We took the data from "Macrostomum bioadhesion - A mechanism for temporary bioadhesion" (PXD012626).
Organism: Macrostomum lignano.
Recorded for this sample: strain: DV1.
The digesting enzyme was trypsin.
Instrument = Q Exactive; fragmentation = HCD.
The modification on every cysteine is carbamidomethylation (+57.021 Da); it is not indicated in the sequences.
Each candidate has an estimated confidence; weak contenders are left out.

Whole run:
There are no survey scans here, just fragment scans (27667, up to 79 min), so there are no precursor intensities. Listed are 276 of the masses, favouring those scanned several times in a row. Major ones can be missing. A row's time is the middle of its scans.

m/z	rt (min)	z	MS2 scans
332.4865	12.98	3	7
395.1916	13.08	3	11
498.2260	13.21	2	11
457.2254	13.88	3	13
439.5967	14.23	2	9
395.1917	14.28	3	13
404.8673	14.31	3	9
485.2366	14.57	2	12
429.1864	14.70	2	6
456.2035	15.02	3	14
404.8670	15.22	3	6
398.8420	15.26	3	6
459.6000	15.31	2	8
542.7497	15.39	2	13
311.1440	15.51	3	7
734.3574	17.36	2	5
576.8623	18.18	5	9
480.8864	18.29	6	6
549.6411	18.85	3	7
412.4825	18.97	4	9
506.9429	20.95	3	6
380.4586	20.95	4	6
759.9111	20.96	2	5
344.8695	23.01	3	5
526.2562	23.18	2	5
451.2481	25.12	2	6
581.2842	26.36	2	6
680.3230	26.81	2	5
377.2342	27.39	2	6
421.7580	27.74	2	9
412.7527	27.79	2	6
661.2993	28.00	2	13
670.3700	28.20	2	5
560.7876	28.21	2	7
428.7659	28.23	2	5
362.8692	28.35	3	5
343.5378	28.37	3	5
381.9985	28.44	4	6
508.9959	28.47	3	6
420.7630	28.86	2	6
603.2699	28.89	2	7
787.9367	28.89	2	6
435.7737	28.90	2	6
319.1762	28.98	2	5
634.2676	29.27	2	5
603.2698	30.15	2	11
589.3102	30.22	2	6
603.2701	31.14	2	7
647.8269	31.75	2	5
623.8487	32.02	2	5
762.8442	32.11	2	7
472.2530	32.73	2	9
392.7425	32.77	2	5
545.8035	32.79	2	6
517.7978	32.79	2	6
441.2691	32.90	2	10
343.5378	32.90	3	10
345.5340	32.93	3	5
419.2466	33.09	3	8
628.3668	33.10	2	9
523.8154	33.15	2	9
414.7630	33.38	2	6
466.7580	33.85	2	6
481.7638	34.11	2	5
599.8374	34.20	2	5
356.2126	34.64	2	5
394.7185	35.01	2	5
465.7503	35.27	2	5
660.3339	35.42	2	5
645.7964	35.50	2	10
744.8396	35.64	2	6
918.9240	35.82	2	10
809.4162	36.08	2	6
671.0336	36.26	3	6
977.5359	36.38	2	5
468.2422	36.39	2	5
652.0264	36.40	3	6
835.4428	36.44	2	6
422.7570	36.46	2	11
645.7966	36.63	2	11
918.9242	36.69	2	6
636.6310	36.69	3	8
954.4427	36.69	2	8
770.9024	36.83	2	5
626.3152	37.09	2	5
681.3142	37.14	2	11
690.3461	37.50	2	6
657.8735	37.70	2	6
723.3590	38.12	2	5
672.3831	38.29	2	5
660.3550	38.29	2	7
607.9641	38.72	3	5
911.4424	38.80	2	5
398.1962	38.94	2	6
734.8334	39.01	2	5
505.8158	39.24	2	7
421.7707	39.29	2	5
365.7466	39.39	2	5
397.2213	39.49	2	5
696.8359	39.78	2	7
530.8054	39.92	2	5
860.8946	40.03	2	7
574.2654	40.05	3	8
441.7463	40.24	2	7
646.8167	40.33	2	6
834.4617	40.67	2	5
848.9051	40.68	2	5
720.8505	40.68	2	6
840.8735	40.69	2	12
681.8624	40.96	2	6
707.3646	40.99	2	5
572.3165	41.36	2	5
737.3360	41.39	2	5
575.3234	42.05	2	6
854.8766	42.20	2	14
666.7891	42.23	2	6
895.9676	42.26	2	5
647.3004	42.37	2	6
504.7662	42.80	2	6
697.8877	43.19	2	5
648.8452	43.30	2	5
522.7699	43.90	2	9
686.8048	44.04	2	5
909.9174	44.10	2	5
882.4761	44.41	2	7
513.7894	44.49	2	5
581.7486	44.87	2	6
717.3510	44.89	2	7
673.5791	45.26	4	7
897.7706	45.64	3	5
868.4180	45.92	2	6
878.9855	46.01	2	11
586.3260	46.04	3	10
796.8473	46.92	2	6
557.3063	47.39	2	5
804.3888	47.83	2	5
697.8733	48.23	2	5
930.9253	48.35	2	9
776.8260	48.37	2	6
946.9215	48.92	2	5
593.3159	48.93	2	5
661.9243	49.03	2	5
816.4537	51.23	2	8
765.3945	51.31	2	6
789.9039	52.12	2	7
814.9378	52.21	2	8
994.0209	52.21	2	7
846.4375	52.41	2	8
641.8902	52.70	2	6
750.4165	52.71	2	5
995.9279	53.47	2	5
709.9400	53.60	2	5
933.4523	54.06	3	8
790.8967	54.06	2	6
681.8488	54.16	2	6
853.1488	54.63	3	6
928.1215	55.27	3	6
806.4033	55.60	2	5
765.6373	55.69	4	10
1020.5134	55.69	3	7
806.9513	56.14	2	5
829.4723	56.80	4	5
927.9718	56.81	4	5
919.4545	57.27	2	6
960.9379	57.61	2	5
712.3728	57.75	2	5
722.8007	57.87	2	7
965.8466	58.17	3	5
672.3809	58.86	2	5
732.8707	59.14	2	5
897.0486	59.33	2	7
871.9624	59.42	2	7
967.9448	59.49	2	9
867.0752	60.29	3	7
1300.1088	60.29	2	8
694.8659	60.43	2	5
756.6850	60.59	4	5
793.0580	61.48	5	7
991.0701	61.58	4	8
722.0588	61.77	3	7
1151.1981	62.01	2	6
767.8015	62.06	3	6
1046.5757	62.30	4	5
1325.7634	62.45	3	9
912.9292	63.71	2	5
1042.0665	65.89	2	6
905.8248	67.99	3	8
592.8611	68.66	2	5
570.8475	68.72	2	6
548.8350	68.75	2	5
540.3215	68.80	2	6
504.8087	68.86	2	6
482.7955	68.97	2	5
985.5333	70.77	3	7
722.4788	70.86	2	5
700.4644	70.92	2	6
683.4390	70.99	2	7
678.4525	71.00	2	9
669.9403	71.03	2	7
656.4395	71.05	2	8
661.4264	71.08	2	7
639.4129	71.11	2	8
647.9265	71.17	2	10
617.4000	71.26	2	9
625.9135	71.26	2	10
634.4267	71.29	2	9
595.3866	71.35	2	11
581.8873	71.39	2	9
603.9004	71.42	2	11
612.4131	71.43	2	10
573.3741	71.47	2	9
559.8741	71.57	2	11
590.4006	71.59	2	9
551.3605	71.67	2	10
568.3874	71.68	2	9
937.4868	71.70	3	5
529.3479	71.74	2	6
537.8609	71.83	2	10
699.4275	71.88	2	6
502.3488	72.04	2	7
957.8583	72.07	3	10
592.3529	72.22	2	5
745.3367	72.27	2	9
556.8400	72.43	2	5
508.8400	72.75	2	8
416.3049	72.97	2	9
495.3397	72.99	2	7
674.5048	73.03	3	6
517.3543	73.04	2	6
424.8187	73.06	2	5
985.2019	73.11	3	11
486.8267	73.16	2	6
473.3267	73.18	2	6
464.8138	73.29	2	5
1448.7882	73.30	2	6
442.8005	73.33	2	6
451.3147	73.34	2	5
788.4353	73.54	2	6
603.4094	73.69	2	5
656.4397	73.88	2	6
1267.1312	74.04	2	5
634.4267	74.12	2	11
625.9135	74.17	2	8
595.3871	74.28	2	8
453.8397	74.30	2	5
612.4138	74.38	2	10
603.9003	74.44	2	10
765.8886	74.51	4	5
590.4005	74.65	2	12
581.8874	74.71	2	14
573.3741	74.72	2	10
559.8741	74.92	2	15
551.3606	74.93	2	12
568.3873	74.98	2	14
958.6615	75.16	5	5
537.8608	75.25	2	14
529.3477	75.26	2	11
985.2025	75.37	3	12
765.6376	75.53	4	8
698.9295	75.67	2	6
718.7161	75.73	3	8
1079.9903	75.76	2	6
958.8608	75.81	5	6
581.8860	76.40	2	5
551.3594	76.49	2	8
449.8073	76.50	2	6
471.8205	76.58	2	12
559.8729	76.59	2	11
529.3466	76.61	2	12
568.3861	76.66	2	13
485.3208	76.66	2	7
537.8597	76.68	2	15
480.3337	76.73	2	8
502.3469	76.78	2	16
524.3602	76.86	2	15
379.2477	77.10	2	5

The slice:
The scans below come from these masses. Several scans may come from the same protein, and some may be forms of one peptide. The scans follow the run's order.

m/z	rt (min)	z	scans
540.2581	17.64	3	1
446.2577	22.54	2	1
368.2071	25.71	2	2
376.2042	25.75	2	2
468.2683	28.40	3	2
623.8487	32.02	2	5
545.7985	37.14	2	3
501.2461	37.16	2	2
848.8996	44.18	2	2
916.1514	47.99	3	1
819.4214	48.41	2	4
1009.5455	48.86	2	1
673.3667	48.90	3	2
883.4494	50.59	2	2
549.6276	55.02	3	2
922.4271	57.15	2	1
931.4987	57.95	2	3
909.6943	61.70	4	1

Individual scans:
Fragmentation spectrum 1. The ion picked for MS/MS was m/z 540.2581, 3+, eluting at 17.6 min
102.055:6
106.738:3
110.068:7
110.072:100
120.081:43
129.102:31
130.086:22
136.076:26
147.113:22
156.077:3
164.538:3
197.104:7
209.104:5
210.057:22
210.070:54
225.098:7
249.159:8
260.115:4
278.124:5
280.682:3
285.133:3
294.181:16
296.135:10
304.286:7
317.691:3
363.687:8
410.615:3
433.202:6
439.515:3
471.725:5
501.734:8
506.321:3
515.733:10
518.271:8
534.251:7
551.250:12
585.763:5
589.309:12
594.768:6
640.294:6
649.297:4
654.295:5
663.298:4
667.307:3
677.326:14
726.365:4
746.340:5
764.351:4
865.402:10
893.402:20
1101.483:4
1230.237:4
Likeliest peptide: YIREDSEHASHFK
Certainty: near certain, 99%
Ions assigned:
- 110.072: H immonium
- 120.081: F immonium
- 129.102: y1-H2O
- 136.076: Y immonium
- 147.113: y1
- 130.086: y1-NH3
- 893.402: b7
- 294.181: y2
- 677.326: b5
- 551.250: b9++
- 589.309: y5
- 515.733: b8++
- 296.135: internal-HAS
- 865.402: a7
- 249.159: a2
- 363.687: y6++
- 518.271: y4
- 534.251: parent-H2O+++
- 197.104: internal-SH-CO
- 225.098: internal-SH
- 102.055: E immonium
- 594.768: b10++
- 585.763: b10-H2O++
- 209.104: internal-HA
- 654.295: b11-H2O++
- 746.340: b6-H2O
- 471.725: y8++
- 278.124: internal-HAS-H2O
- 663.298: b11++
- 726.365: y6
- 764.351: b6
- 1101.483: b9
- 285.133: internal-HF

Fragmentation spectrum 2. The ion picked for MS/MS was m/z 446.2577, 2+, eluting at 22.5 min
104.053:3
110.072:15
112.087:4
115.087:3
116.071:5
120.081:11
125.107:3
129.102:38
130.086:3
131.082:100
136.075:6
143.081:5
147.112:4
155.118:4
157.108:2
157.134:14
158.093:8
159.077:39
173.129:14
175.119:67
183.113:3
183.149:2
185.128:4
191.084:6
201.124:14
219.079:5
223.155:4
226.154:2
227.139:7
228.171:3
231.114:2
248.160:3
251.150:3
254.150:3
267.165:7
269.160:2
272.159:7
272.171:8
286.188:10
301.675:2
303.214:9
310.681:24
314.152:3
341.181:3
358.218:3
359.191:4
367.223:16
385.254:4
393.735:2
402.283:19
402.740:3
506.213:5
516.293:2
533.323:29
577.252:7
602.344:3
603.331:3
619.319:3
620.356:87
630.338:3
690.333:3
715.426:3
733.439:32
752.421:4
Likeliest peptide: SALSMVKR
Certainty: near certain, 99%
Ions assigned:
- 131.082: a2
- 620.356: y5
- 175.119: y1
- 159.077: b2
- 733.439: y6
- 533.323: y4
- 310.681: y5++
- 402.283: y3
- 367.223: y6++
- 157.134: internal-AL-CO
- 201.124: internal-LS
- 173.129: internal-LS-CO
- 286.188: y2-NH3
- 303.214: y2
- 158.093: y1-NH3
- 272.159: b3
- 267.165: y4++
- 191.084: internal-SM-CO
- 219.079: internal-SM
- 359.191: b4
- 112.087: R-NH3 immonium
- 385.254: y3-NH3
- 185.128: internal-AL
- 104.053: M immonium
- 228.171: internal-VK
- 402.740: y7++
- 183.113: internal-LS-H2O
- 603.331: y5-NH3
- 254.150: b3-H2O
- 358.218: y6-H2O++
- 602.344: y5-H2O
- 715.426: y6-H2O
- 341.181: b4-H2O
- 301.675: y5-H2O++
- 516.293: y4-NH3
- 393.735: y7-H2O++
- 157.108: y1-H2O

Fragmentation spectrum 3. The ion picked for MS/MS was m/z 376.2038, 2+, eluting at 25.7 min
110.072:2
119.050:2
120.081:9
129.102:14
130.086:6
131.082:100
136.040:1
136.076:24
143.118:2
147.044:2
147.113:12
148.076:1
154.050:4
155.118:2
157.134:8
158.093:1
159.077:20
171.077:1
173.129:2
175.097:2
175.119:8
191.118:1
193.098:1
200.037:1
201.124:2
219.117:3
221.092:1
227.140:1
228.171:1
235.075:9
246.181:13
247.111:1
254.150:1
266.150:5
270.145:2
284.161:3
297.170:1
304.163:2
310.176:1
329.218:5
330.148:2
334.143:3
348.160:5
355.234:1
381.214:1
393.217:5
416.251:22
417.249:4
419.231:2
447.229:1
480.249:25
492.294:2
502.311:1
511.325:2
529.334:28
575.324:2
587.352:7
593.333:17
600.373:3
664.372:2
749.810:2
Against scan 2, the neutral mass is about 140.11 Da lighter. Shared peaks include that scan's b2. Shifted by that mass, divided by the ion's charge: that scan's y4 to 393.217 (y3 here), y5 to 480.249 (y4 here), y6 to 593.333 (y5 here), y6++ to 297.170 (y5++ here).
Likeliest peptide: SALSM[+15.9949]VK
Certainty: near certain, 99%
Ions assigned:
- 131.082: a2
- 529.334: y5-CH4SO
- 480.249: y4
- 416.251: y4-CH4SO
- 159.077: b2
- 593.333: y5
- 129.102: y1-H2O
- 246.181: y2
- 147.113: y1
- 235.075: internal-SM[+15.9949]
- 130.086: y1-NH3
- 393.217: y3
- 329.218: y3-CH4SO
- 348.160: internal-LSM[+15.9949]
- 334.143: internal-SM[+15.9949]V
- 219.117: internal-M[+15.9949]V-CO
- 600.373: y6-CH4SO
- 330.148: internal-LSM[+15.9949]-H2O
- 575.324: y5-H2O
- 201.124: internal-LS
- 173.129: internal-LS-CO
- 664.372: y6
- 228.171: y2-H2O
- 297.170: y5++
- 447.229: internal-LSM[+15.9949]V
- 254.150: b3-H2O
- 247.111: internal-M[+15.9949]V

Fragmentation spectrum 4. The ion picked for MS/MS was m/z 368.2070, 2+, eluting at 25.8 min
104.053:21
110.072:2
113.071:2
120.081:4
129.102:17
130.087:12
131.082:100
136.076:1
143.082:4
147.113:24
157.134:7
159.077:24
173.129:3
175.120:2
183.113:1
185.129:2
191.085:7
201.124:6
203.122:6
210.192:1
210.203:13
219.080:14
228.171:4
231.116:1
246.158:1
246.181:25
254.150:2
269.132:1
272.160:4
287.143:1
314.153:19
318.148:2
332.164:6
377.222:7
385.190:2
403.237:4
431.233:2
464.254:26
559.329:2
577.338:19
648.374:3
Relative to scan 3, the neutral mass is about 15.99 Da lighter. Recurring here: scan 3's b2, y1 and y2. Shifted by that mass: that scan's y3 to 377.222, y4 to 464.254, y5 to 577.338, y6 to 648.374.
Likeliest peptide: SALSMVK
Certainty: near certain, 99%
Ions assigned:
- 131.082: a2
- 464.254: y4
- 246.181: y2
- 147.113: y1
- 159.077: b2
- 104.053: M immonium
- 577.338: y5
- 314.153: internal-LSM-H2O
- 129.102: y1-H2O
- 219.080: internal-SM
- 130.087: y1-NH3
- 191.085: internal-SM-CO
- 157.134: internal-AL-CO
- 377.222: y3
- 201.124: internal-LS
- 332.164: internal-LSM
- 203.122: internal-MV-CO
- 228.171: y2-H2O
- 272.160: b3
- 648.374: y6
- 173.129: internal-LS-CO
- 318.148: internal-SMV
- 254.150: b3-H2O
- 559.329: y5-H2O
- 185.129: internal-AL
- 431.233: internal-LSMV
- 183.113: internal-LS-H2O
- 231.116: internal-MV

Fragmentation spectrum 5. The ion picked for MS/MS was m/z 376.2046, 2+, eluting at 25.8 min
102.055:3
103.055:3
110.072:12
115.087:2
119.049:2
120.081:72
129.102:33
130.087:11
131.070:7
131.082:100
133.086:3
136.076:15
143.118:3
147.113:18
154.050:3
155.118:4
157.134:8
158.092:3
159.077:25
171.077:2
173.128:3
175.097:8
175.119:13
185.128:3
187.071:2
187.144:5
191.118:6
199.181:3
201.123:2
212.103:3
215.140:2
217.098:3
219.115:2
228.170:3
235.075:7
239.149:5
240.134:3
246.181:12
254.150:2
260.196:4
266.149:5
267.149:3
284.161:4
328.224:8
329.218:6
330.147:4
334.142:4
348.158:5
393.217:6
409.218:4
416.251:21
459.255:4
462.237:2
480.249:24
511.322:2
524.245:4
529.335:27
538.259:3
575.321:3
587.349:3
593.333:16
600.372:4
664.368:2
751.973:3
Same precursor as scan 3 and at about the same time. Shared peaks include scan 3's b2, y1, y2, y3, y4, y5 and y6.
Likeliest peptide: SALSM[+15.9949]VK
Certainty: near certain, 99%
Ions assigned:
- 131.082: a2
- 129.102: y1-H2O
- 529.335: y5-CH4SO
- 159.077: b2
- 480.249: y4
- 416.251: y4-CH4SO
- 147.113: y1
- 593.333: y5
- 246.181: y2
- 130.087: y1-NH3
- 393.217: y3
- 329.218: y3-CH4SO
- 348.158: internal-LSM[+15.9949]
- 600.372: y6-CH4SO
- 334.142: internal-SM[+15.9949]V
- 330.147: internal-LSM[+15.9949]-H2O
- 575.321: y5-H2O
- 228.170: y2-H2O
- 664.368: y6
- 462.237: y4-H2O
- 254.150: b3-H2O

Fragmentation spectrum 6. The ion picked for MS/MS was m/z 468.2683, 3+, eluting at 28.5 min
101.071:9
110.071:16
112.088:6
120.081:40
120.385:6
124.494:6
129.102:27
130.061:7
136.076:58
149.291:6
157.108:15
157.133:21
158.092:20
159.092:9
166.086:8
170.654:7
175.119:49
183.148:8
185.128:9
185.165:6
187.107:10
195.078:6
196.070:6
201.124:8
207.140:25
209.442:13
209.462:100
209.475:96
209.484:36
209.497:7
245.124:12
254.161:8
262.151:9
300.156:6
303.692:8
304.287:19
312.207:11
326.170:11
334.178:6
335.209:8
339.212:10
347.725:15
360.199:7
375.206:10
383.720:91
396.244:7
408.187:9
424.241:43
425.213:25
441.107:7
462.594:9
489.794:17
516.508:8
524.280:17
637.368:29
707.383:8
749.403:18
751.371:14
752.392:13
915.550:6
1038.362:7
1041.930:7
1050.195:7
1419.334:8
Likeliest peptide: RRQPLDLVYSR
Certainty: near certain, 99%
Ions assigned:
- 383.720: b6++
- 136.076: Y immonium
- 175.119: y1
- 424.241: b3-NH3
- 637.368: y5
- 425.213: y3
- 158.092: y1-NH3
- 749.403: b6-NH3
- 489.794: b8++
- 524.280: y4
- 157.108: b2++
- 752.392: y6
- 245.124: y2-NH3
- 326.170: internal-PLD
- 375.206: b6-NH3++
- 262.151: y2
- 408.187: y3-NH3
- 462.594: parent-NH3+++
- 101.071: Q immonium
- 112.088: R-NH3 immonium

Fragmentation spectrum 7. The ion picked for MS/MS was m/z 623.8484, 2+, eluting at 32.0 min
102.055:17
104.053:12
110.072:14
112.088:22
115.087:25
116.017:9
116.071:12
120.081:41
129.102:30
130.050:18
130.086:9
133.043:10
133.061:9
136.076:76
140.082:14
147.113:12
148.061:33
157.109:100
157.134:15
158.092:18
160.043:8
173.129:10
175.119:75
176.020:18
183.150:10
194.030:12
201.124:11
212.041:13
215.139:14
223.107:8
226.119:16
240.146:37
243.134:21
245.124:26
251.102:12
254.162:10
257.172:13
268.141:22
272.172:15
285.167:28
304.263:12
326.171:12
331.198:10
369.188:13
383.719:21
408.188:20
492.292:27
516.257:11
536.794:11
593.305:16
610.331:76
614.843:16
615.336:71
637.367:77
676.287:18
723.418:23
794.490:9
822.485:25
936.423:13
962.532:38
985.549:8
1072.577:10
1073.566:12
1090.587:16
Likeliest peptide: RQPLDLVYSR
Certainty: near certain, 99%
Ions assigned:
- 157.109: y1-H2O
- 637.367: y5
- 136.076: Y immonium
- 610.331: b5
- 175.119: y1
- 615.336: parent-NH3++
- 962.532: y8
- 285.167: b2
- 245.124: y2-NH3
- 822.485: b7
- 723.418: b6
- 268.141: b2-NH3
- 112.088: R-NH3 immonium
- 408.188: y3-NH3
- 158.092: y1-NH3
- 226.119: internal-QP
- 1090.587: y9
- 593.305: b5-NH3
- 614.843: parent-H2O++
- 257.172: a2
- 251.102: internal-YS
- 1073.566: y9-NH3
- 326.171: internal-PLD
- 536.794: b9++
- 1072.577: b9
- 794.490: a7
- 223.107: internal-YS-CO
- 985.549: b8

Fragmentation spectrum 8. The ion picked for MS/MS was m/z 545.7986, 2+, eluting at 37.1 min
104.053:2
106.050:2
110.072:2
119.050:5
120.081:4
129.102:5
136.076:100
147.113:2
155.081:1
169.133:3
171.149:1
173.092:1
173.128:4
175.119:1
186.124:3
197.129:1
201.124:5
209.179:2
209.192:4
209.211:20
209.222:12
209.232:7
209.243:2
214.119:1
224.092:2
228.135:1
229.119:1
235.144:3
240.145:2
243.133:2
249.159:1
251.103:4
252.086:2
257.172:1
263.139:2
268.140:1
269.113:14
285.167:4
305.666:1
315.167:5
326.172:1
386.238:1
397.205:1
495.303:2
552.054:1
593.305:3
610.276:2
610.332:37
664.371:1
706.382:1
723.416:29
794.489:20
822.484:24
Compared with scan 7, this peptide measures about 156.10 Da lighter. Shared peaks include scan 7's b2, b5, b6 and b7.
Likeliest peptide: RQPLDLVYS
Certainty: near certain, 99%
Ions assigned:
- 136.076: Y immonium
- 610.332: b5
- 723.416: b6
- 822.484: b7
- 794.489: a7
- 269.113: y2
- 201.124: internal-LD-CO
- 251.103: y2-H2O
- 285.167: b2
- 593.305: b5-NH3
- 235.144: internal-VY-CO
- 263.139: internal-VY
- 106.050: y1
- 495.303: b4
- 229.119: internal-LD
- 257.172: a2
- 326.172: internal-PLD
- 305.666: b5++
- 268.140: b2-NH3

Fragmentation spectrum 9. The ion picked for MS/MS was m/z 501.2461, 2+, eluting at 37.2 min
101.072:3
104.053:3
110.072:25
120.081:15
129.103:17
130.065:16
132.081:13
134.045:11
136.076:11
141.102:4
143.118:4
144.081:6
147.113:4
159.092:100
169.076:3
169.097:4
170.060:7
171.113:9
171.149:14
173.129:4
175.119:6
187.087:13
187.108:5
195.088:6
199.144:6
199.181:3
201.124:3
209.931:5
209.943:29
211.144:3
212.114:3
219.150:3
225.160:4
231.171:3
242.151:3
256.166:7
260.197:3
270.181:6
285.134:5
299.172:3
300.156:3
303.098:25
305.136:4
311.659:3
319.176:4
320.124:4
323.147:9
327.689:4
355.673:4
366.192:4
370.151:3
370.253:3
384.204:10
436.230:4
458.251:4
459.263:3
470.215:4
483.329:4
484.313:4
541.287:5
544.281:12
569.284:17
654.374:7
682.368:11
Likeliest peptide: VFHGQLWD
Certainty: toss-up, 45%
Next best: something unlisted (toss-up, 55%)
Ions assigned:
- 159.092: W immonium
- 110.072: H immonium
- 569.284: b5
- 120.081: F immonium
- 682.368: b6
- 134.045: y1
- 384.204: b3
- 323.147: internal-HGQ
- 654.374: a6
- 541.287: a5
- 436.230: internal-HGQL
- 320.124: y2
- 470.215: internal-FHGQ
- 366.192: b3-H2O
- 299.172: internal-GQL
- 101.072: Q immonium
- 219.150: a2

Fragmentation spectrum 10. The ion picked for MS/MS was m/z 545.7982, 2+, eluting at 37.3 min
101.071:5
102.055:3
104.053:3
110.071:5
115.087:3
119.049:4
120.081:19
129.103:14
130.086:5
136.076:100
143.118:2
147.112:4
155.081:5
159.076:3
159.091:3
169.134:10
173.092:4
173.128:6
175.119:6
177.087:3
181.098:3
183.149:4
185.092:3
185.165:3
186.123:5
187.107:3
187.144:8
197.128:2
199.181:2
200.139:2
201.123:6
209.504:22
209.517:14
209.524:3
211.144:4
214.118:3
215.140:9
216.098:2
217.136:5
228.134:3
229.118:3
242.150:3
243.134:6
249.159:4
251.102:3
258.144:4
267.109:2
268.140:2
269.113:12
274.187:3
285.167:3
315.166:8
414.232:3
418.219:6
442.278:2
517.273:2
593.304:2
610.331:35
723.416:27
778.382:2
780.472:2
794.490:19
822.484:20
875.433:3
Same precursor as scan 8 and at about the same time. Recurring here: scan 8's b2, b5, b6, b7 and y2.
Likeliest peptide: RQPLDLVYS
Certainty: very likely, 95%
Ions assigned:
- 136.076: Y immonium
- 610.331: b5
- 723.416: b6
- 822.484: b7
- 794.490: a7
- 269.113: y2
- 201.123: internal-LD-CO
- 101.071: Q immonium
- 211.144: internal-PL
- 183.149: internal-PL-CO
- 285.167: b2
- 229.118: internal-LD
- 251.102: y2-H2O
- 268.140: b2-NH3
- 593.304: b5-NH3

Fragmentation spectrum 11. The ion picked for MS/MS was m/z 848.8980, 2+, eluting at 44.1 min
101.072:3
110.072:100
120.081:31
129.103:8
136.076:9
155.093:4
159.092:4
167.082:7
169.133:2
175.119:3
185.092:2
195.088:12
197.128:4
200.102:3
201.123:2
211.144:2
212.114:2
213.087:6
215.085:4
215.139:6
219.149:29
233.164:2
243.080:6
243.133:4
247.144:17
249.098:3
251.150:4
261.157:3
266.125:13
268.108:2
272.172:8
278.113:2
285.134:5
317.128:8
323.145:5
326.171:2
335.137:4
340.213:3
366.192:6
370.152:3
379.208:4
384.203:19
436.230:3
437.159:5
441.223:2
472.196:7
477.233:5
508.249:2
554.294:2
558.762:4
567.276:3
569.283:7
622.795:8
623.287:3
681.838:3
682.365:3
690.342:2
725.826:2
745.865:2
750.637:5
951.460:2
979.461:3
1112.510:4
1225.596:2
Likeliest peptide: VFHGQLWDELHQMG
Certainty: near certain, 99%
Ions assigned:
- 110.072: H immonium
- 120.081: F immonium
- 219.149: a2
- 384.203: b3
- 247.144: b2
- 266.125: internal-HQ
- 195.088: internal-HG
- 317.128: y3-H2O
- 472.196: y4
- 569.283: b5
- 215.139: internal-EL-CO
- 366.192: b3-H2O
- 285.134: internal-FH
- 323.145: internal-HGQ
- 243.133: internal-EL
- 159.092: W immonium
- 379.208: internal-LHQ
- 251.150: internal-LH
- 1112.510: b9
- 335.137: y3
- 681.838: b11++
- 682.365: b6
- 101.072: Q immonium
- 436.230: internal-HGQL
- 441.223: b4
- 725.826: y12++
- 1225.596: b10
- 508.249: internal-ELHQ
- 745.865: b12++

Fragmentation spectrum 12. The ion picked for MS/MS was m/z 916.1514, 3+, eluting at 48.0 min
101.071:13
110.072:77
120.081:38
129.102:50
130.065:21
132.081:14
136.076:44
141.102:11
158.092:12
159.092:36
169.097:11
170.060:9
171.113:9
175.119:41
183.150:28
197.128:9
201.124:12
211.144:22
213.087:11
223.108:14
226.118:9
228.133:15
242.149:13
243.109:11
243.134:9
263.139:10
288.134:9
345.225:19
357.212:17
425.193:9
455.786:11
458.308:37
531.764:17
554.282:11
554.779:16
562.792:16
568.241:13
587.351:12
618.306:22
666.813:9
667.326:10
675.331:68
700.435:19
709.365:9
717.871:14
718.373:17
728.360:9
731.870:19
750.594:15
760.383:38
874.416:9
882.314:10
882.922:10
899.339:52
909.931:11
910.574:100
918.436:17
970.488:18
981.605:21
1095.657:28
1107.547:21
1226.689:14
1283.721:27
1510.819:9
Likeliest peptide: WTHFRIEHQNLGMNAPLLEIGLR as its M+1 isotope
Certainty: near certain, 99%
Ions assigned:
- 910.574: y8
- 110.072: H immonium
- 675.331: b10++
- 175.119: y1
- 760.383: b12++
- 120.081: F immonium
- 458.308: y4
- 159.092: W immonium
- 183.150: internal-PL-CO
- 1095.657: y10
- 1283.721: y12
- 618.306: b9++
- 211.144: internal-PL
- 1107.547: b8
- 981.605: y9
- 700.435: y6
- 345.225: y3
- 731.870: b11++
- 970.488: b7
- 918.436: b15++
- 554.779: b8++ M+1
- 228.133: internal-NL
- 1226.689: y11
- 101.071: Q immonium
- 587.351: y5
- 158.092: y1-NH3
- 909.931: b15-NH3++
- 169.097: internal-AP
- 554.282: b8++
- 243.109: internal-QN
- 141.102: internal-AP-CO
- 455.786: y8++
- 882.922: b14++
- 288.134: b2
- 728.360: b5
- 171.113: internal-LG
- 243.134: internal-IE
- 874.416: b14-NH3++
- 666.813: b10-NH3++
- 1510.819: y14
- 425.193: b3

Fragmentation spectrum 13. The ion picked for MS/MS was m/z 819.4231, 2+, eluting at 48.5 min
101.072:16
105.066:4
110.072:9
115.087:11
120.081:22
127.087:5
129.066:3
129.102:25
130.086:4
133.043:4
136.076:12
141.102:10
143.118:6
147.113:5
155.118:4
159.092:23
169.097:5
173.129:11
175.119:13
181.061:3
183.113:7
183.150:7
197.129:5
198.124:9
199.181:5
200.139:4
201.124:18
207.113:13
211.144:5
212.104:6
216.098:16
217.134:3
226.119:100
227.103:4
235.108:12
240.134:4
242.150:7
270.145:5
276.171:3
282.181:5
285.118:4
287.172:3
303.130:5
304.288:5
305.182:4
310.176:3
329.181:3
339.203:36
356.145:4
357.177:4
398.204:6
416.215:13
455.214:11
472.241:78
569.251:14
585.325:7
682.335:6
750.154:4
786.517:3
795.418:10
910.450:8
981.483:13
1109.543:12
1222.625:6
Likeliest peptide: ISSQIQADLISCFR
Certainty: near certain, 99%
Ions assigned:
- 120.081: F immonium
- 201.124: b2
- 101.072: Q immonium
- 569.251: y4
- 416.215: b4
- 175.119: y1
- 981.483: y8
- 1109.543: y9
- 173.129: a2
- 795.418: y6
- 910.450: y7
- 183.113: b2-H2O
- 398.204: b4-H2O
- 682.335: y5
- 1222.625: y10
- 303.130: internal-SSQ
- 270.145: b3-H2O
- 133.043: C(cam) immonium
- 285.118: internal-SSQ-H2O
- 329.181: internal-SQI

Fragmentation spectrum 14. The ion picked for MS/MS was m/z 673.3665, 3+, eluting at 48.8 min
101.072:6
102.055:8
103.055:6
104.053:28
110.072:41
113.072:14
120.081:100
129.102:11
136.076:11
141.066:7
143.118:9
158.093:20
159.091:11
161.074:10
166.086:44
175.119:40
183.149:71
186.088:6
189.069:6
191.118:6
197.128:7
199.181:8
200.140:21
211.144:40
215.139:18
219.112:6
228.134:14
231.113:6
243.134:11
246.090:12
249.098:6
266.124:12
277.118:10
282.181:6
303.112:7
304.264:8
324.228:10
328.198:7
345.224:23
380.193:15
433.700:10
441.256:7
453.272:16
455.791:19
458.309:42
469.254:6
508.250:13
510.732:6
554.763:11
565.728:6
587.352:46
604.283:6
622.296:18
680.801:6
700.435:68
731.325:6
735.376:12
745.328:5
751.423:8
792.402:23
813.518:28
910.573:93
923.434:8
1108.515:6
Likeliest peptide: IEHQNLGMNAPLLEIGLR
Certainty: near certain, 99%
Ions assigned:
- 910.573: y8
- 183.149: internal-PL-CO
- 700.435: y6
- 587.352: y5
- 458.309: y4
- 110.072: H immonium
- 211.144: internal-PL
- 175.119: y1
- 813.518: y7
- 104.053: M immonium
- 345.224: y3
- 792.402: b7
- 200.140: internal-NL-CO
- 158.093: y1-NH3
- 455.791: y8++
- 215.139: a2
- 622.296: b5
- 453.272: internal-PLLE
- 380.193: b3
- 228.134: internal-NL
- 508.250: b4
- 266.124: internal-HQ
- 735.376: b6
- 246.090: internal-MN
- 554.763: b10++
- 243.134: b2
- 324.228: internal-PLL
- 161.074: internal-GM-CO
- 102.055: E immonium
- 923.434: b8
- 328.198: y3-NH3
- 303.112: internal-GMN
- 186.088: internal-NA
- 189.069: internal-GM
- 1108.515: b10
- 510.732: b9-NH3++
- 282.181: internal-APL
- 101.072: Q immonium
- 604.283: b5-H2O

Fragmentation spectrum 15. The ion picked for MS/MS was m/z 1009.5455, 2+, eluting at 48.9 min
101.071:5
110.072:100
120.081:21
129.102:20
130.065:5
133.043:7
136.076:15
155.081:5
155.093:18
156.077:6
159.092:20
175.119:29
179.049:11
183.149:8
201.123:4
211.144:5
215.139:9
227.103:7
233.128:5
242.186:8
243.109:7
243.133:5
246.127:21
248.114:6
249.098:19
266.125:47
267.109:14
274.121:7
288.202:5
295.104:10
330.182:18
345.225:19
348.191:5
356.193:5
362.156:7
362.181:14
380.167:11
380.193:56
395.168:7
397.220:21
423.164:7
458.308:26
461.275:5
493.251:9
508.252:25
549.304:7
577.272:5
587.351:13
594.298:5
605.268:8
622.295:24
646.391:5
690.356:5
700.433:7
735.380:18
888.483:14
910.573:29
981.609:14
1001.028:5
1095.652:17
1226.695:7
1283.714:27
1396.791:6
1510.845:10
Same neutral mass as scan 14, in a different charge state and at about the same time. The peaks in common include scan 14's b5, b6, y1, y3, y4, y5, y6 and y8.
Likeliest peptide: IEHQNLGMNAPLLEIGLR
Certainty: near certain, 99%
Ions assigned:
- 110.072: H immonium
- 380.193: b3
- 266.125: internal-HQ
- 910.573: y8
- 175.119: y1
- 1283.714: y12
- 458.308: y4
- 508.252: b4
- 622.295: b5
- 249.098: internal-EH-H2O
- 345.225: y3
- 735.380: b6
- 1095.652: y10
- 362.181: b3-H2O
- 267.109: internal-EH
- 981.609: y9
- 888.483: y16++
- 587.351: y5
- 380.167: internal-HQN
- 1510.845: y14
- 215.139: a2
- 493.251: internal-HQNL
- 605.268: b5-NH3
- 183.149: internal-PL-CO
- 700.433: y6
- 1226.695: y11
- 243.109: internal-QN
- 395.168: internal-EHQ
- 1396.791: y13
- 101.071: Q immonium
- 243.133: b2
- 594.298: a5
- 356.193: internal-QNL
- 211.144: internal-PL
- 1001.028: parent-NH3++
- 288.202: y2

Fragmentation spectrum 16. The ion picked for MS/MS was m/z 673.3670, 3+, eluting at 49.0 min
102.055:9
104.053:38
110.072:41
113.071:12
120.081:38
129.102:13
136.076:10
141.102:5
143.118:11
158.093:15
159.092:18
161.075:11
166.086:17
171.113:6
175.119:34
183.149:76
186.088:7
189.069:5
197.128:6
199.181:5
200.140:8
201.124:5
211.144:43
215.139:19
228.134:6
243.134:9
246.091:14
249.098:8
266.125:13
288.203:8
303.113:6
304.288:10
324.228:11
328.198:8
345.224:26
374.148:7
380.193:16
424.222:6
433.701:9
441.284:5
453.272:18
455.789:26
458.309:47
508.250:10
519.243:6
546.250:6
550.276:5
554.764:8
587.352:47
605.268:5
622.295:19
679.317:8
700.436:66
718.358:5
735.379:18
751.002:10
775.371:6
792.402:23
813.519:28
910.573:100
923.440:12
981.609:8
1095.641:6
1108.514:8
The same precursor as scan 14 and at about the same time. Shared peaks include scan 14's y1, y3, y4, y5, y6, y7, y8 and y8++.
Likeliest peptide: IEHQNLGMNAPLLEIGLR
Certainty: near certain, 99%
Ions assigned:
- 910.573: y8
- 183.149: internal-PL-CO
- 700.436: y6
- 587.352: y5
- 458.309: y4
- 211.144: internal-PL
- 110.072: H immonium
- 104.053: M immonium
- 175.119: y1
- 813.519: y7
- 455.789: y8++
- 345.224: y3
- 792.402: b7
- 215.139: a2
- 622.295: b5
- 453.272: internal-PLLE
- 735.379: b6
- 380.193: b3
- 158.093: y1-NH3
- 246.091: internal-MN
- 266.125: internal-HQ
- 923.440: b8
- 324.228: internal-PLL
- 161.075: internal-GM-CO
- 143.118: internal-LG-CO
- 508.250: b4
- 243.134: b2
- 102.055: E immonium
- 981.609: y9
- 554.764: b10++
- 288.203: y2
- 200.140: internal-NL-CO
- 328.198: y3-NH3
- 1108.514: b10
- 186.088: internal-NA
- 374.148: internal-GMNA
- 519.243: b9++
- 228.134: internal-NL
- 775.371: b7-NH3
- 303.113: internal-GMN
- 171.113: internal-LG
- 546.250: b10-NH3++
- 189.069: internal-GM
- 441.284: y4-NH3
- 718.358: b6-NH3
- 605.268: b5-NH3

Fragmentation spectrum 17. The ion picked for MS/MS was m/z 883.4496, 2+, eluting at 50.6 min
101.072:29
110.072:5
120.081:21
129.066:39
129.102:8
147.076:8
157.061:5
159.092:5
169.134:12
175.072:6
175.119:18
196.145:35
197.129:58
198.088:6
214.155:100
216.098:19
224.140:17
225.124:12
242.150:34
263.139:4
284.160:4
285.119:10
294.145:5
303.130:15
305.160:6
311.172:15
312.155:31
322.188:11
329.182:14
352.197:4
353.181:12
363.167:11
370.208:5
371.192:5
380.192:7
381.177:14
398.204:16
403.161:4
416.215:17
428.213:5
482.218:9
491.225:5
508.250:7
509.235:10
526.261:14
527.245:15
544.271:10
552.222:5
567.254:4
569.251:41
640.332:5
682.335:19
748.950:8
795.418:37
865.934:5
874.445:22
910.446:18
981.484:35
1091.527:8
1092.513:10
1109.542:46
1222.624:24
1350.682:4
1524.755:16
Relative to scan 13, this peptide measures about 128.05 Da heavier. Recurring here: scan 13's y1, y4, y5, y6, y7, y8, y9 and y10. Moved by the same mass: that scan's b2 to 329.182 (b3 here), b4 to 544.271 (b5 here).
Likeliest peptide: QISSQIQADLISCFR
Certainty: near certain, 99%
Ions assigned:
- 214.155: a2
- 1109.542: y9
- 569.251: y4
- 795.418: y6
- 981.484: y8
- 242.150: b2
- 312.155: b3-NH3
- 101.072: a1
- 1222.624: y10
- 874.445: parent-H2O++
- 120.081: F immonium
- 216.098: internal-SQ
- 682.335: y5
- 175.119: y1
- 910.446: y7
- 416.215: b4
- 224.140: b2-H2O
- 1524.755: y13
- 398.204: b4-H2O
- 311.172: b3-H2O
- 527.245: b5-NH3
- 303.130: internal-SSQ
- 526.261: b5-H2O
- 329.182: b3
- 225.124: b2-NH3
- 322.188: y2
- 544.271: b5
- 1092.513: y9-NH3
- 285.119: internal-SSQ-H2O
- 482.218: y3
- 147.076: internal-SS-CO
- 1091.527: y9-H2O
- 175.072: internal-SS
- 305.160: y2-NH3
- 198.088: internal-SQ-H2O
- 370.208: internal-QIQ
- 157.061: internal-SS-H2O
- 428.213: internal-IQAD
- 640.332: b6-NH3
- 552.222: y4-NH3
- 1350.682: y11

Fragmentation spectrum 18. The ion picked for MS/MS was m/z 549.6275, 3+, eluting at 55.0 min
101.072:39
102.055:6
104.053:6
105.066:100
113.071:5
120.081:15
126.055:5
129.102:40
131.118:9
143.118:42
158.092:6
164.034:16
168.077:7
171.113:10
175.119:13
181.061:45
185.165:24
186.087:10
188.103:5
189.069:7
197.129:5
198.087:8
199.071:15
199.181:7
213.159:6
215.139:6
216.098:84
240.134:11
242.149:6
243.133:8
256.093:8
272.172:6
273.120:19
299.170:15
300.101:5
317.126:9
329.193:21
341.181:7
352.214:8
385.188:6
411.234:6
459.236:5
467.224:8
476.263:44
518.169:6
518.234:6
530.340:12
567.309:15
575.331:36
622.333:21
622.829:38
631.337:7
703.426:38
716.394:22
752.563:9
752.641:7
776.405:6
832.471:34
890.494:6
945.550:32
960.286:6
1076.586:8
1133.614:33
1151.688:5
Likeliest peptide: SQGLQGMLEKVFGPR
Certainty: near certain, 99%
Ions assigned:
- 216.098: b2
- 476.263: y4
- 143.118: internal-GL-CO
- 101.072: Q immonium
- 622.829: y11-NH3++
- 703.426: y6
- 575.331: y5
- 832.471: y7
- 1133.614: y10
- 945.550: y8
- 716.394: y13++
- 622.333: y11-H2O++
- 329.193: y3
- 273.120: b3
- 567.309: y10++
- 299.170: internal-QGL
- 120.081: F immonium
- 199.071: b2-NH3
- 175.119: y1
- 171.113: internal-GL
- 186.087: internal-QG
- 317.126: internal-QGM
- 352.214: y6++
- 256.093: b3-NH3
- 243.133: internal-LE
- 198.087: b2-H2O
- 1076.586: y9
- 189.069: internal-GM
- 631.337: y11++
- 104.053: M immonium
- 242.149: internal-LQ
- 272.172: y2
- 158.092: y1-NH3
- 215.139: internal-LE-CO
- 102.055: E immonium
- 188.103: a2
- 459.236: y4-NH3

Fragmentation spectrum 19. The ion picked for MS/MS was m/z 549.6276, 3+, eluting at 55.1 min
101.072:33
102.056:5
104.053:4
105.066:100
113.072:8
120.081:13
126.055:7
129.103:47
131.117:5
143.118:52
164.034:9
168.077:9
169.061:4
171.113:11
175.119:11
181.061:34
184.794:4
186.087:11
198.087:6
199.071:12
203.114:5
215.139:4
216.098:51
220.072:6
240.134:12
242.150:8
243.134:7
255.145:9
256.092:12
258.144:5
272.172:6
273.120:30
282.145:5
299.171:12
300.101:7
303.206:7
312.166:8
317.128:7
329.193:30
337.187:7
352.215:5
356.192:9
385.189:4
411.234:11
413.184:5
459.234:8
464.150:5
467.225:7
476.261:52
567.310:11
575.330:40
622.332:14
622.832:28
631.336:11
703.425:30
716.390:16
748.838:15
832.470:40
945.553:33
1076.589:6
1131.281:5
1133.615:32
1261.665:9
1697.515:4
The same precursor as scan 18 and at about the same time. Recurring here: that scan's y6++, y7, y8, y9, y10, y10++, y11++ and y13++.
Likeliest peptide: SQGLQGMLEKVFGPR
Certainty: near certain, 99%
Ions assigned:
- 143.118: internal-GL-CO
- 476.261: y4
- 216.098: b2
- 575.330: y5
- 832.470: y7
- 945.553: y8
- 101.072: Q immonium
- 1133.615: y10
- 273.120: b3
- 329.193: y3
- 703.425: y6
- 622.832: y11-NH3++
- 716.390: y13++
- 622.332: y11-H2O++
- 120.081: F immonium
- 256.092: b3-NH3
- 199.071: b2-NH3
- 299.171: internal-QGL
- 240.134: internal-EK-H2O
- 175.119: y1
- 186.087: internal-QG
- 567.310: y10++
- 631.336: y11++
- 171.113: internal-GL
- 255.145: y2-NH3
- 1261.665: y11
- 356.192: internal-GLQG
- 312.166: y3-NH3
- 459.234: y4-NH3
- 242.150: internal-LQ
- 317.128: internal-QGM
- 243.134: internal-LE
- 1076.589: y9
- 272.172: y2
- 198.087: b2-H2O
- 258.144: internal-EK
- 352.215: y6++
- 102.056: E immonium
- 215.139: internal-LE-CO
- 104.053: M immonium

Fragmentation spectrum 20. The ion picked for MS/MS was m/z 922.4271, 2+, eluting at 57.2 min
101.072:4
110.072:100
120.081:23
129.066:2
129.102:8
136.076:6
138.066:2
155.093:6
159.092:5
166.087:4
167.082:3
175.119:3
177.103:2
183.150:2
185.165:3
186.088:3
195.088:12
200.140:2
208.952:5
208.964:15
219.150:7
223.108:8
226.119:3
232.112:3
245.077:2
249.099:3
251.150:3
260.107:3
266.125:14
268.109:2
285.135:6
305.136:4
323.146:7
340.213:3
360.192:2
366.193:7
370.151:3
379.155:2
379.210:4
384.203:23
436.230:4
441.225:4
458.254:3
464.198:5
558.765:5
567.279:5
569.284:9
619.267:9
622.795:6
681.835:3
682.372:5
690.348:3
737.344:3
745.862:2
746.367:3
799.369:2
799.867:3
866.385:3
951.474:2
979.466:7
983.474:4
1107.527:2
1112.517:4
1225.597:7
Against scan 11, this peptide measures about 147.06 Da heavier. The peaks in common include scan 11's b3, b4, b5, b6, b9, b10, b11++ and b12++. Moved by the same mass, divided by the ion's charge: that scan's y4 to 619.267 (y5 here), y12++ to 799.369 (y13++ here).
Likeliest peptide: VFHGQLWDELHQMGF
Certainty: very likely, 90%
Ions assigned:
- 110.072: H immonium
- 120.081: F immonium
- 384.203: b3
- 266.125: internal-HQ
- 195.088: internal-HG
- 619.267: y5
- 569.284: b5
- 223.108: y2
- 219.150: a2
- 366.193: b3-H2O
- 323.146: internal-HGQ
- 1225.597: b10
- 285.135: internal-FH
- 682.372: b6
- 464.198: y4-H2O
- 159.092: W immonium
- 166.087: y1
- 101.072: Q immonium
- 441.225: b4
- 1112.517: b9
- 379.210: internal-LHQ
- 983.474: b8
- 436.230: internal-HGQL
- 260.107: internal-QM
- 251.150: internal-LH
- 681.835: b11++
- 737.344: b12-NH3++
- 799.867: y13++ M+1
- 232.112: internal-QM-CO
- 746.367: b12++ M+1
- 186.088: internal-GQ
- 799.369: y13++
- 245.077: internal-DE
- 745.862: b12++

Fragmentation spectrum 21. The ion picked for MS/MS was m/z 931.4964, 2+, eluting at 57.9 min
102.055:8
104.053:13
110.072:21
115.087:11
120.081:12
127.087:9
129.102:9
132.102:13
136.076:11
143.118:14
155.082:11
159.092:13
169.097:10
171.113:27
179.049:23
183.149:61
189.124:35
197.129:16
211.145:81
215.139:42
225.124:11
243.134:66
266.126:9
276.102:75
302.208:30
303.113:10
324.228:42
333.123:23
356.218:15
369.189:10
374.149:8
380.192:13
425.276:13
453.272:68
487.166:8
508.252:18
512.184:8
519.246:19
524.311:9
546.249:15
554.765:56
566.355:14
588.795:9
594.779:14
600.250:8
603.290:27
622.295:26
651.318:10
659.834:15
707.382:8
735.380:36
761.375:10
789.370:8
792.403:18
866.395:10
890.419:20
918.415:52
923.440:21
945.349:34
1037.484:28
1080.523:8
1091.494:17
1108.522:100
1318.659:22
Compared with scan 15, the neutral mass is about 156.10 Da lighter. The peaks in common include that scan's b2, b3, b4, b5 and b6. Moved by the same mass: that scan's y2 to 132.102 (y1 here), y3 to 189.124 (y2 here), y4 to 302.208 (y3 here).
Likeliest peptide: IEHQNLGMNAPLLEIGL
Certainty: near certain, 99%
Ions assigned:
- 1108.522: b10
- 211.145: internal-PL
- 453.272: internal-PLLE
- 243.134: b2
- 183.149: internal-PL-CO
- 554.765: b10++
- 324.228: internal-PLL
- 215.139: a2
- 735.380: b6
- 189.124: y2
- 302.208: y3
- 1037.484: b9
- 603.290: b11++
- 171.113: y2-H2O
- 622.295: b5
- 1318.659: b12
- 110.072: H immonium
- 923.440: b8
- 519.246: b9++
- 792.403: b7
- 508.252: b4
- 1091.494: b10-NH3
- 356.218: internal-LLE
- 546.249: b10-NH3++
- 659.834: b12++
- 566.355: internal-PLLEI
- 594.779: b11-NH3++
- 104.053: M immonium
- 380.192: b3
- 132.102: y1
- 225.124: b2-H2O
- 169.097: internal-AP
- 651.318: b12-NH3++
- 303.113: internal-GMN
- 266.126: internal-HQ
- 1080.523: a10
- 707.382: a6
- 102.055: E immonium
- 374.149: internal-GMNA

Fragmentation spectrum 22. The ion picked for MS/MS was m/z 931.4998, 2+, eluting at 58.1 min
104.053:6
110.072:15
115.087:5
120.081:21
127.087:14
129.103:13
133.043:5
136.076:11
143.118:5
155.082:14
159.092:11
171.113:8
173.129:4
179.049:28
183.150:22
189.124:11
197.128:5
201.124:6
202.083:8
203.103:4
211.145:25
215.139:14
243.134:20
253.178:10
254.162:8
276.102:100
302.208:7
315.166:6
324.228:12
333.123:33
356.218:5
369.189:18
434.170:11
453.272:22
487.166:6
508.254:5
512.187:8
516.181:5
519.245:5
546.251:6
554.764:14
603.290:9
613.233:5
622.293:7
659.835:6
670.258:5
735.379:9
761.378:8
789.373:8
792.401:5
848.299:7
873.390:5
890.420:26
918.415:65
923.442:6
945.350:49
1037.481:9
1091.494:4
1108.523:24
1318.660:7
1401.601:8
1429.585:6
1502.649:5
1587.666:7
Same precursor as scan 21 and at about the same time. The peaks in common include scan 21's b9++, b10, b10++, b11++, b12, b12++, y2 and y3.
Likeliest peptide: IEHQNLGMNAPLLEIGL
Certainty: near certain, 99%
Ions assigned:
- 1108.523: b10
- 453.272: internal-PLLE
- 243.134: b2
- 110.072: H immonium
- 554.764: b10++
- 215.139: a2
- 324.228: internal-PLL
- 189.124: y2
- 735.379: b6
- 1037.481: b9
- 603.290: b11++
- 171.113: y2-H2O
- 1318.660: b12
- 622.293: b5
- 302.208: y3
- 923.442: b8
- 546.251: b10-NH3++
- 659.835: b12++
- 104.053: M immonium
- 519.245: b9++
- 792.401: b7
- 356.218: internal-LLE
- 508.254: b4
- 1091.494: b10-NH3

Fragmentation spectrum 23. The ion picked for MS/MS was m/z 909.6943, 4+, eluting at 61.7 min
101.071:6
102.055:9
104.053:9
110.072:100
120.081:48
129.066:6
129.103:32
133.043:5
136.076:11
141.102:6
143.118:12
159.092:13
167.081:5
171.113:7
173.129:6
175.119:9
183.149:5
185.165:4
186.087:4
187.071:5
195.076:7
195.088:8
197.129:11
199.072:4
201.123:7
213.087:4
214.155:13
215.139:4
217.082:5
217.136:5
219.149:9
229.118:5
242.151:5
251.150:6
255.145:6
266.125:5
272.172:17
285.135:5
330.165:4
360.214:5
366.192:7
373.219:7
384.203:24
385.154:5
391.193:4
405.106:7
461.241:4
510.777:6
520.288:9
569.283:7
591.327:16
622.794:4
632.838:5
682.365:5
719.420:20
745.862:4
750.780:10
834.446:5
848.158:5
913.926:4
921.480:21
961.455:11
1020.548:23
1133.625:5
Likeliest peptide: VFHGQLWDELHQMGFTVETDMIVSDKAFTPR as its M+1 isotope
Certainty: near certain, 99%
Ions assigned:
- 110.072: H immonium
- 120.081: F immonium
- 384.203: b3
- 1020.548: y9
- 921.480: y8
- 719.420: y6
- 272.172: y2
- 591.327: y5
- 159.092: W immonium
- 214.155: internal-QL-CO
- 520.288: y4
- 102.055: E immonium
- 104.053: M immonium
- 175.119: y1
- 219.149: a2
- 195.088: internal-HG
- 373.219: y3
- 569.283: b5
- 366.192: b3-H2O
- 201.123: internal-TV
- 173.129: internal-TV-CO
- 255.145: y2-NH3
- 510.777: y9++
- 251.150: internal-LH
- 101.071: Q immonium
- 285.135: internal-FH
- 1133.625: y10
- 266.125: internal-HQ
- 632.838: y11++
- 834.446: y7
- 217.082: internal-TD
- 360.214: y6++
- 682.365: b6
- 242.151: internal-QL
- 229.118: internal-VE
- 461.241: y8++
- 330.165: internal-TVE
- 745.862: b12++
- 186.087: internal-GQ
- 199.072: internal-TD-H2O

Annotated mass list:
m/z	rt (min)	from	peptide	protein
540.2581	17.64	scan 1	YIREDSEHASHFK	VWFD domain-containing protein (A0A1I8JE62)
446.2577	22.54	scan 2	SALSMVKR	VWFD domain-containing protein (A0A1I8JE62)
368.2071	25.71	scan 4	SALSMVK	VWFD domain-containing protein (A0A1I8JE62)
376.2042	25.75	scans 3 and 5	SALSM[+15.9949]VK	VWFD domain-containing protein (A0A1I8JE62)
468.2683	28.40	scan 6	RRQPLDLVYSR	VWFD domain-containing protein (A0A1I8JE62)
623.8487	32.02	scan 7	RQPLDLVYSR	VWFD domain-containing protein (A0A1I8JE62)
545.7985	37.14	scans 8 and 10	RQPLDLVYS	VWFD domain-containing protein (A0A1I8JE62)
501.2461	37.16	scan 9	VFHGQLWD (only a guess)	VWFD domain-containing protein (A0A1I8JE62), if the peptide is right
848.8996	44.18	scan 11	VFHGQLWDELHQMG	VWFD domain-containing protein (A0A1I8JE62)
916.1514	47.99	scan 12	WTHFRIEHQNLGMNAPLLEIGLR as its M+1 isotope	VWFD domain-containing protein (A0A1I8JE62)
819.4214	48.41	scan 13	ISSQIQADLISCFR	VWFD domain-containing protein (A0A1I8JE62)
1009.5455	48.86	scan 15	IEHQNLGMNAPLLEIGLR	VWFD domain-containing protein (A0A1I8JE62)
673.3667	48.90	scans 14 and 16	IEHQNLGMNAPLLEIGLR	VWFD domain-containing protein (A0A1I8JE62)
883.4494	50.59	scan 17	QISSQIQADLISCFR	VWFD domain-containing protein (A0A1I8JE62)
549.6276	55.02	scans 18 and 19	SQGLQGMLEKVFGPR	VWFD domain-containing protein (A0A1I8JE62)
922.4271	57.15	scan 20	VFHGQLWDELHQMGF	VWFD domain-containing protein (A0A1I8JE62)
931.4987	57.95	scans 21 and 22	IEHQNLGMNAPLLEIGL	VWFD domain-containing protein (A0A1I8JE62)
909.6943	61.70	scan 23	VFHGQLWDELHQMGFTVETDMIVSDKAFTPR as its M+1 isotope	VWFD domain-containing protein (A0A1I8JE62)

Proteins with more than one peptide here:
- Scans 1, 2, 3, 4, 5, 6, 7, 8, 10, 11, 12, 13, 14, 15, 16, 17, 18, 19, 20, 21, 22 and 23: 15 peptides of VWFD domain-containing protein (A0A1I8JE62). These scans cover residues 637-664 and 734-820 of its 2081 residues. Scan 9 may belong here too.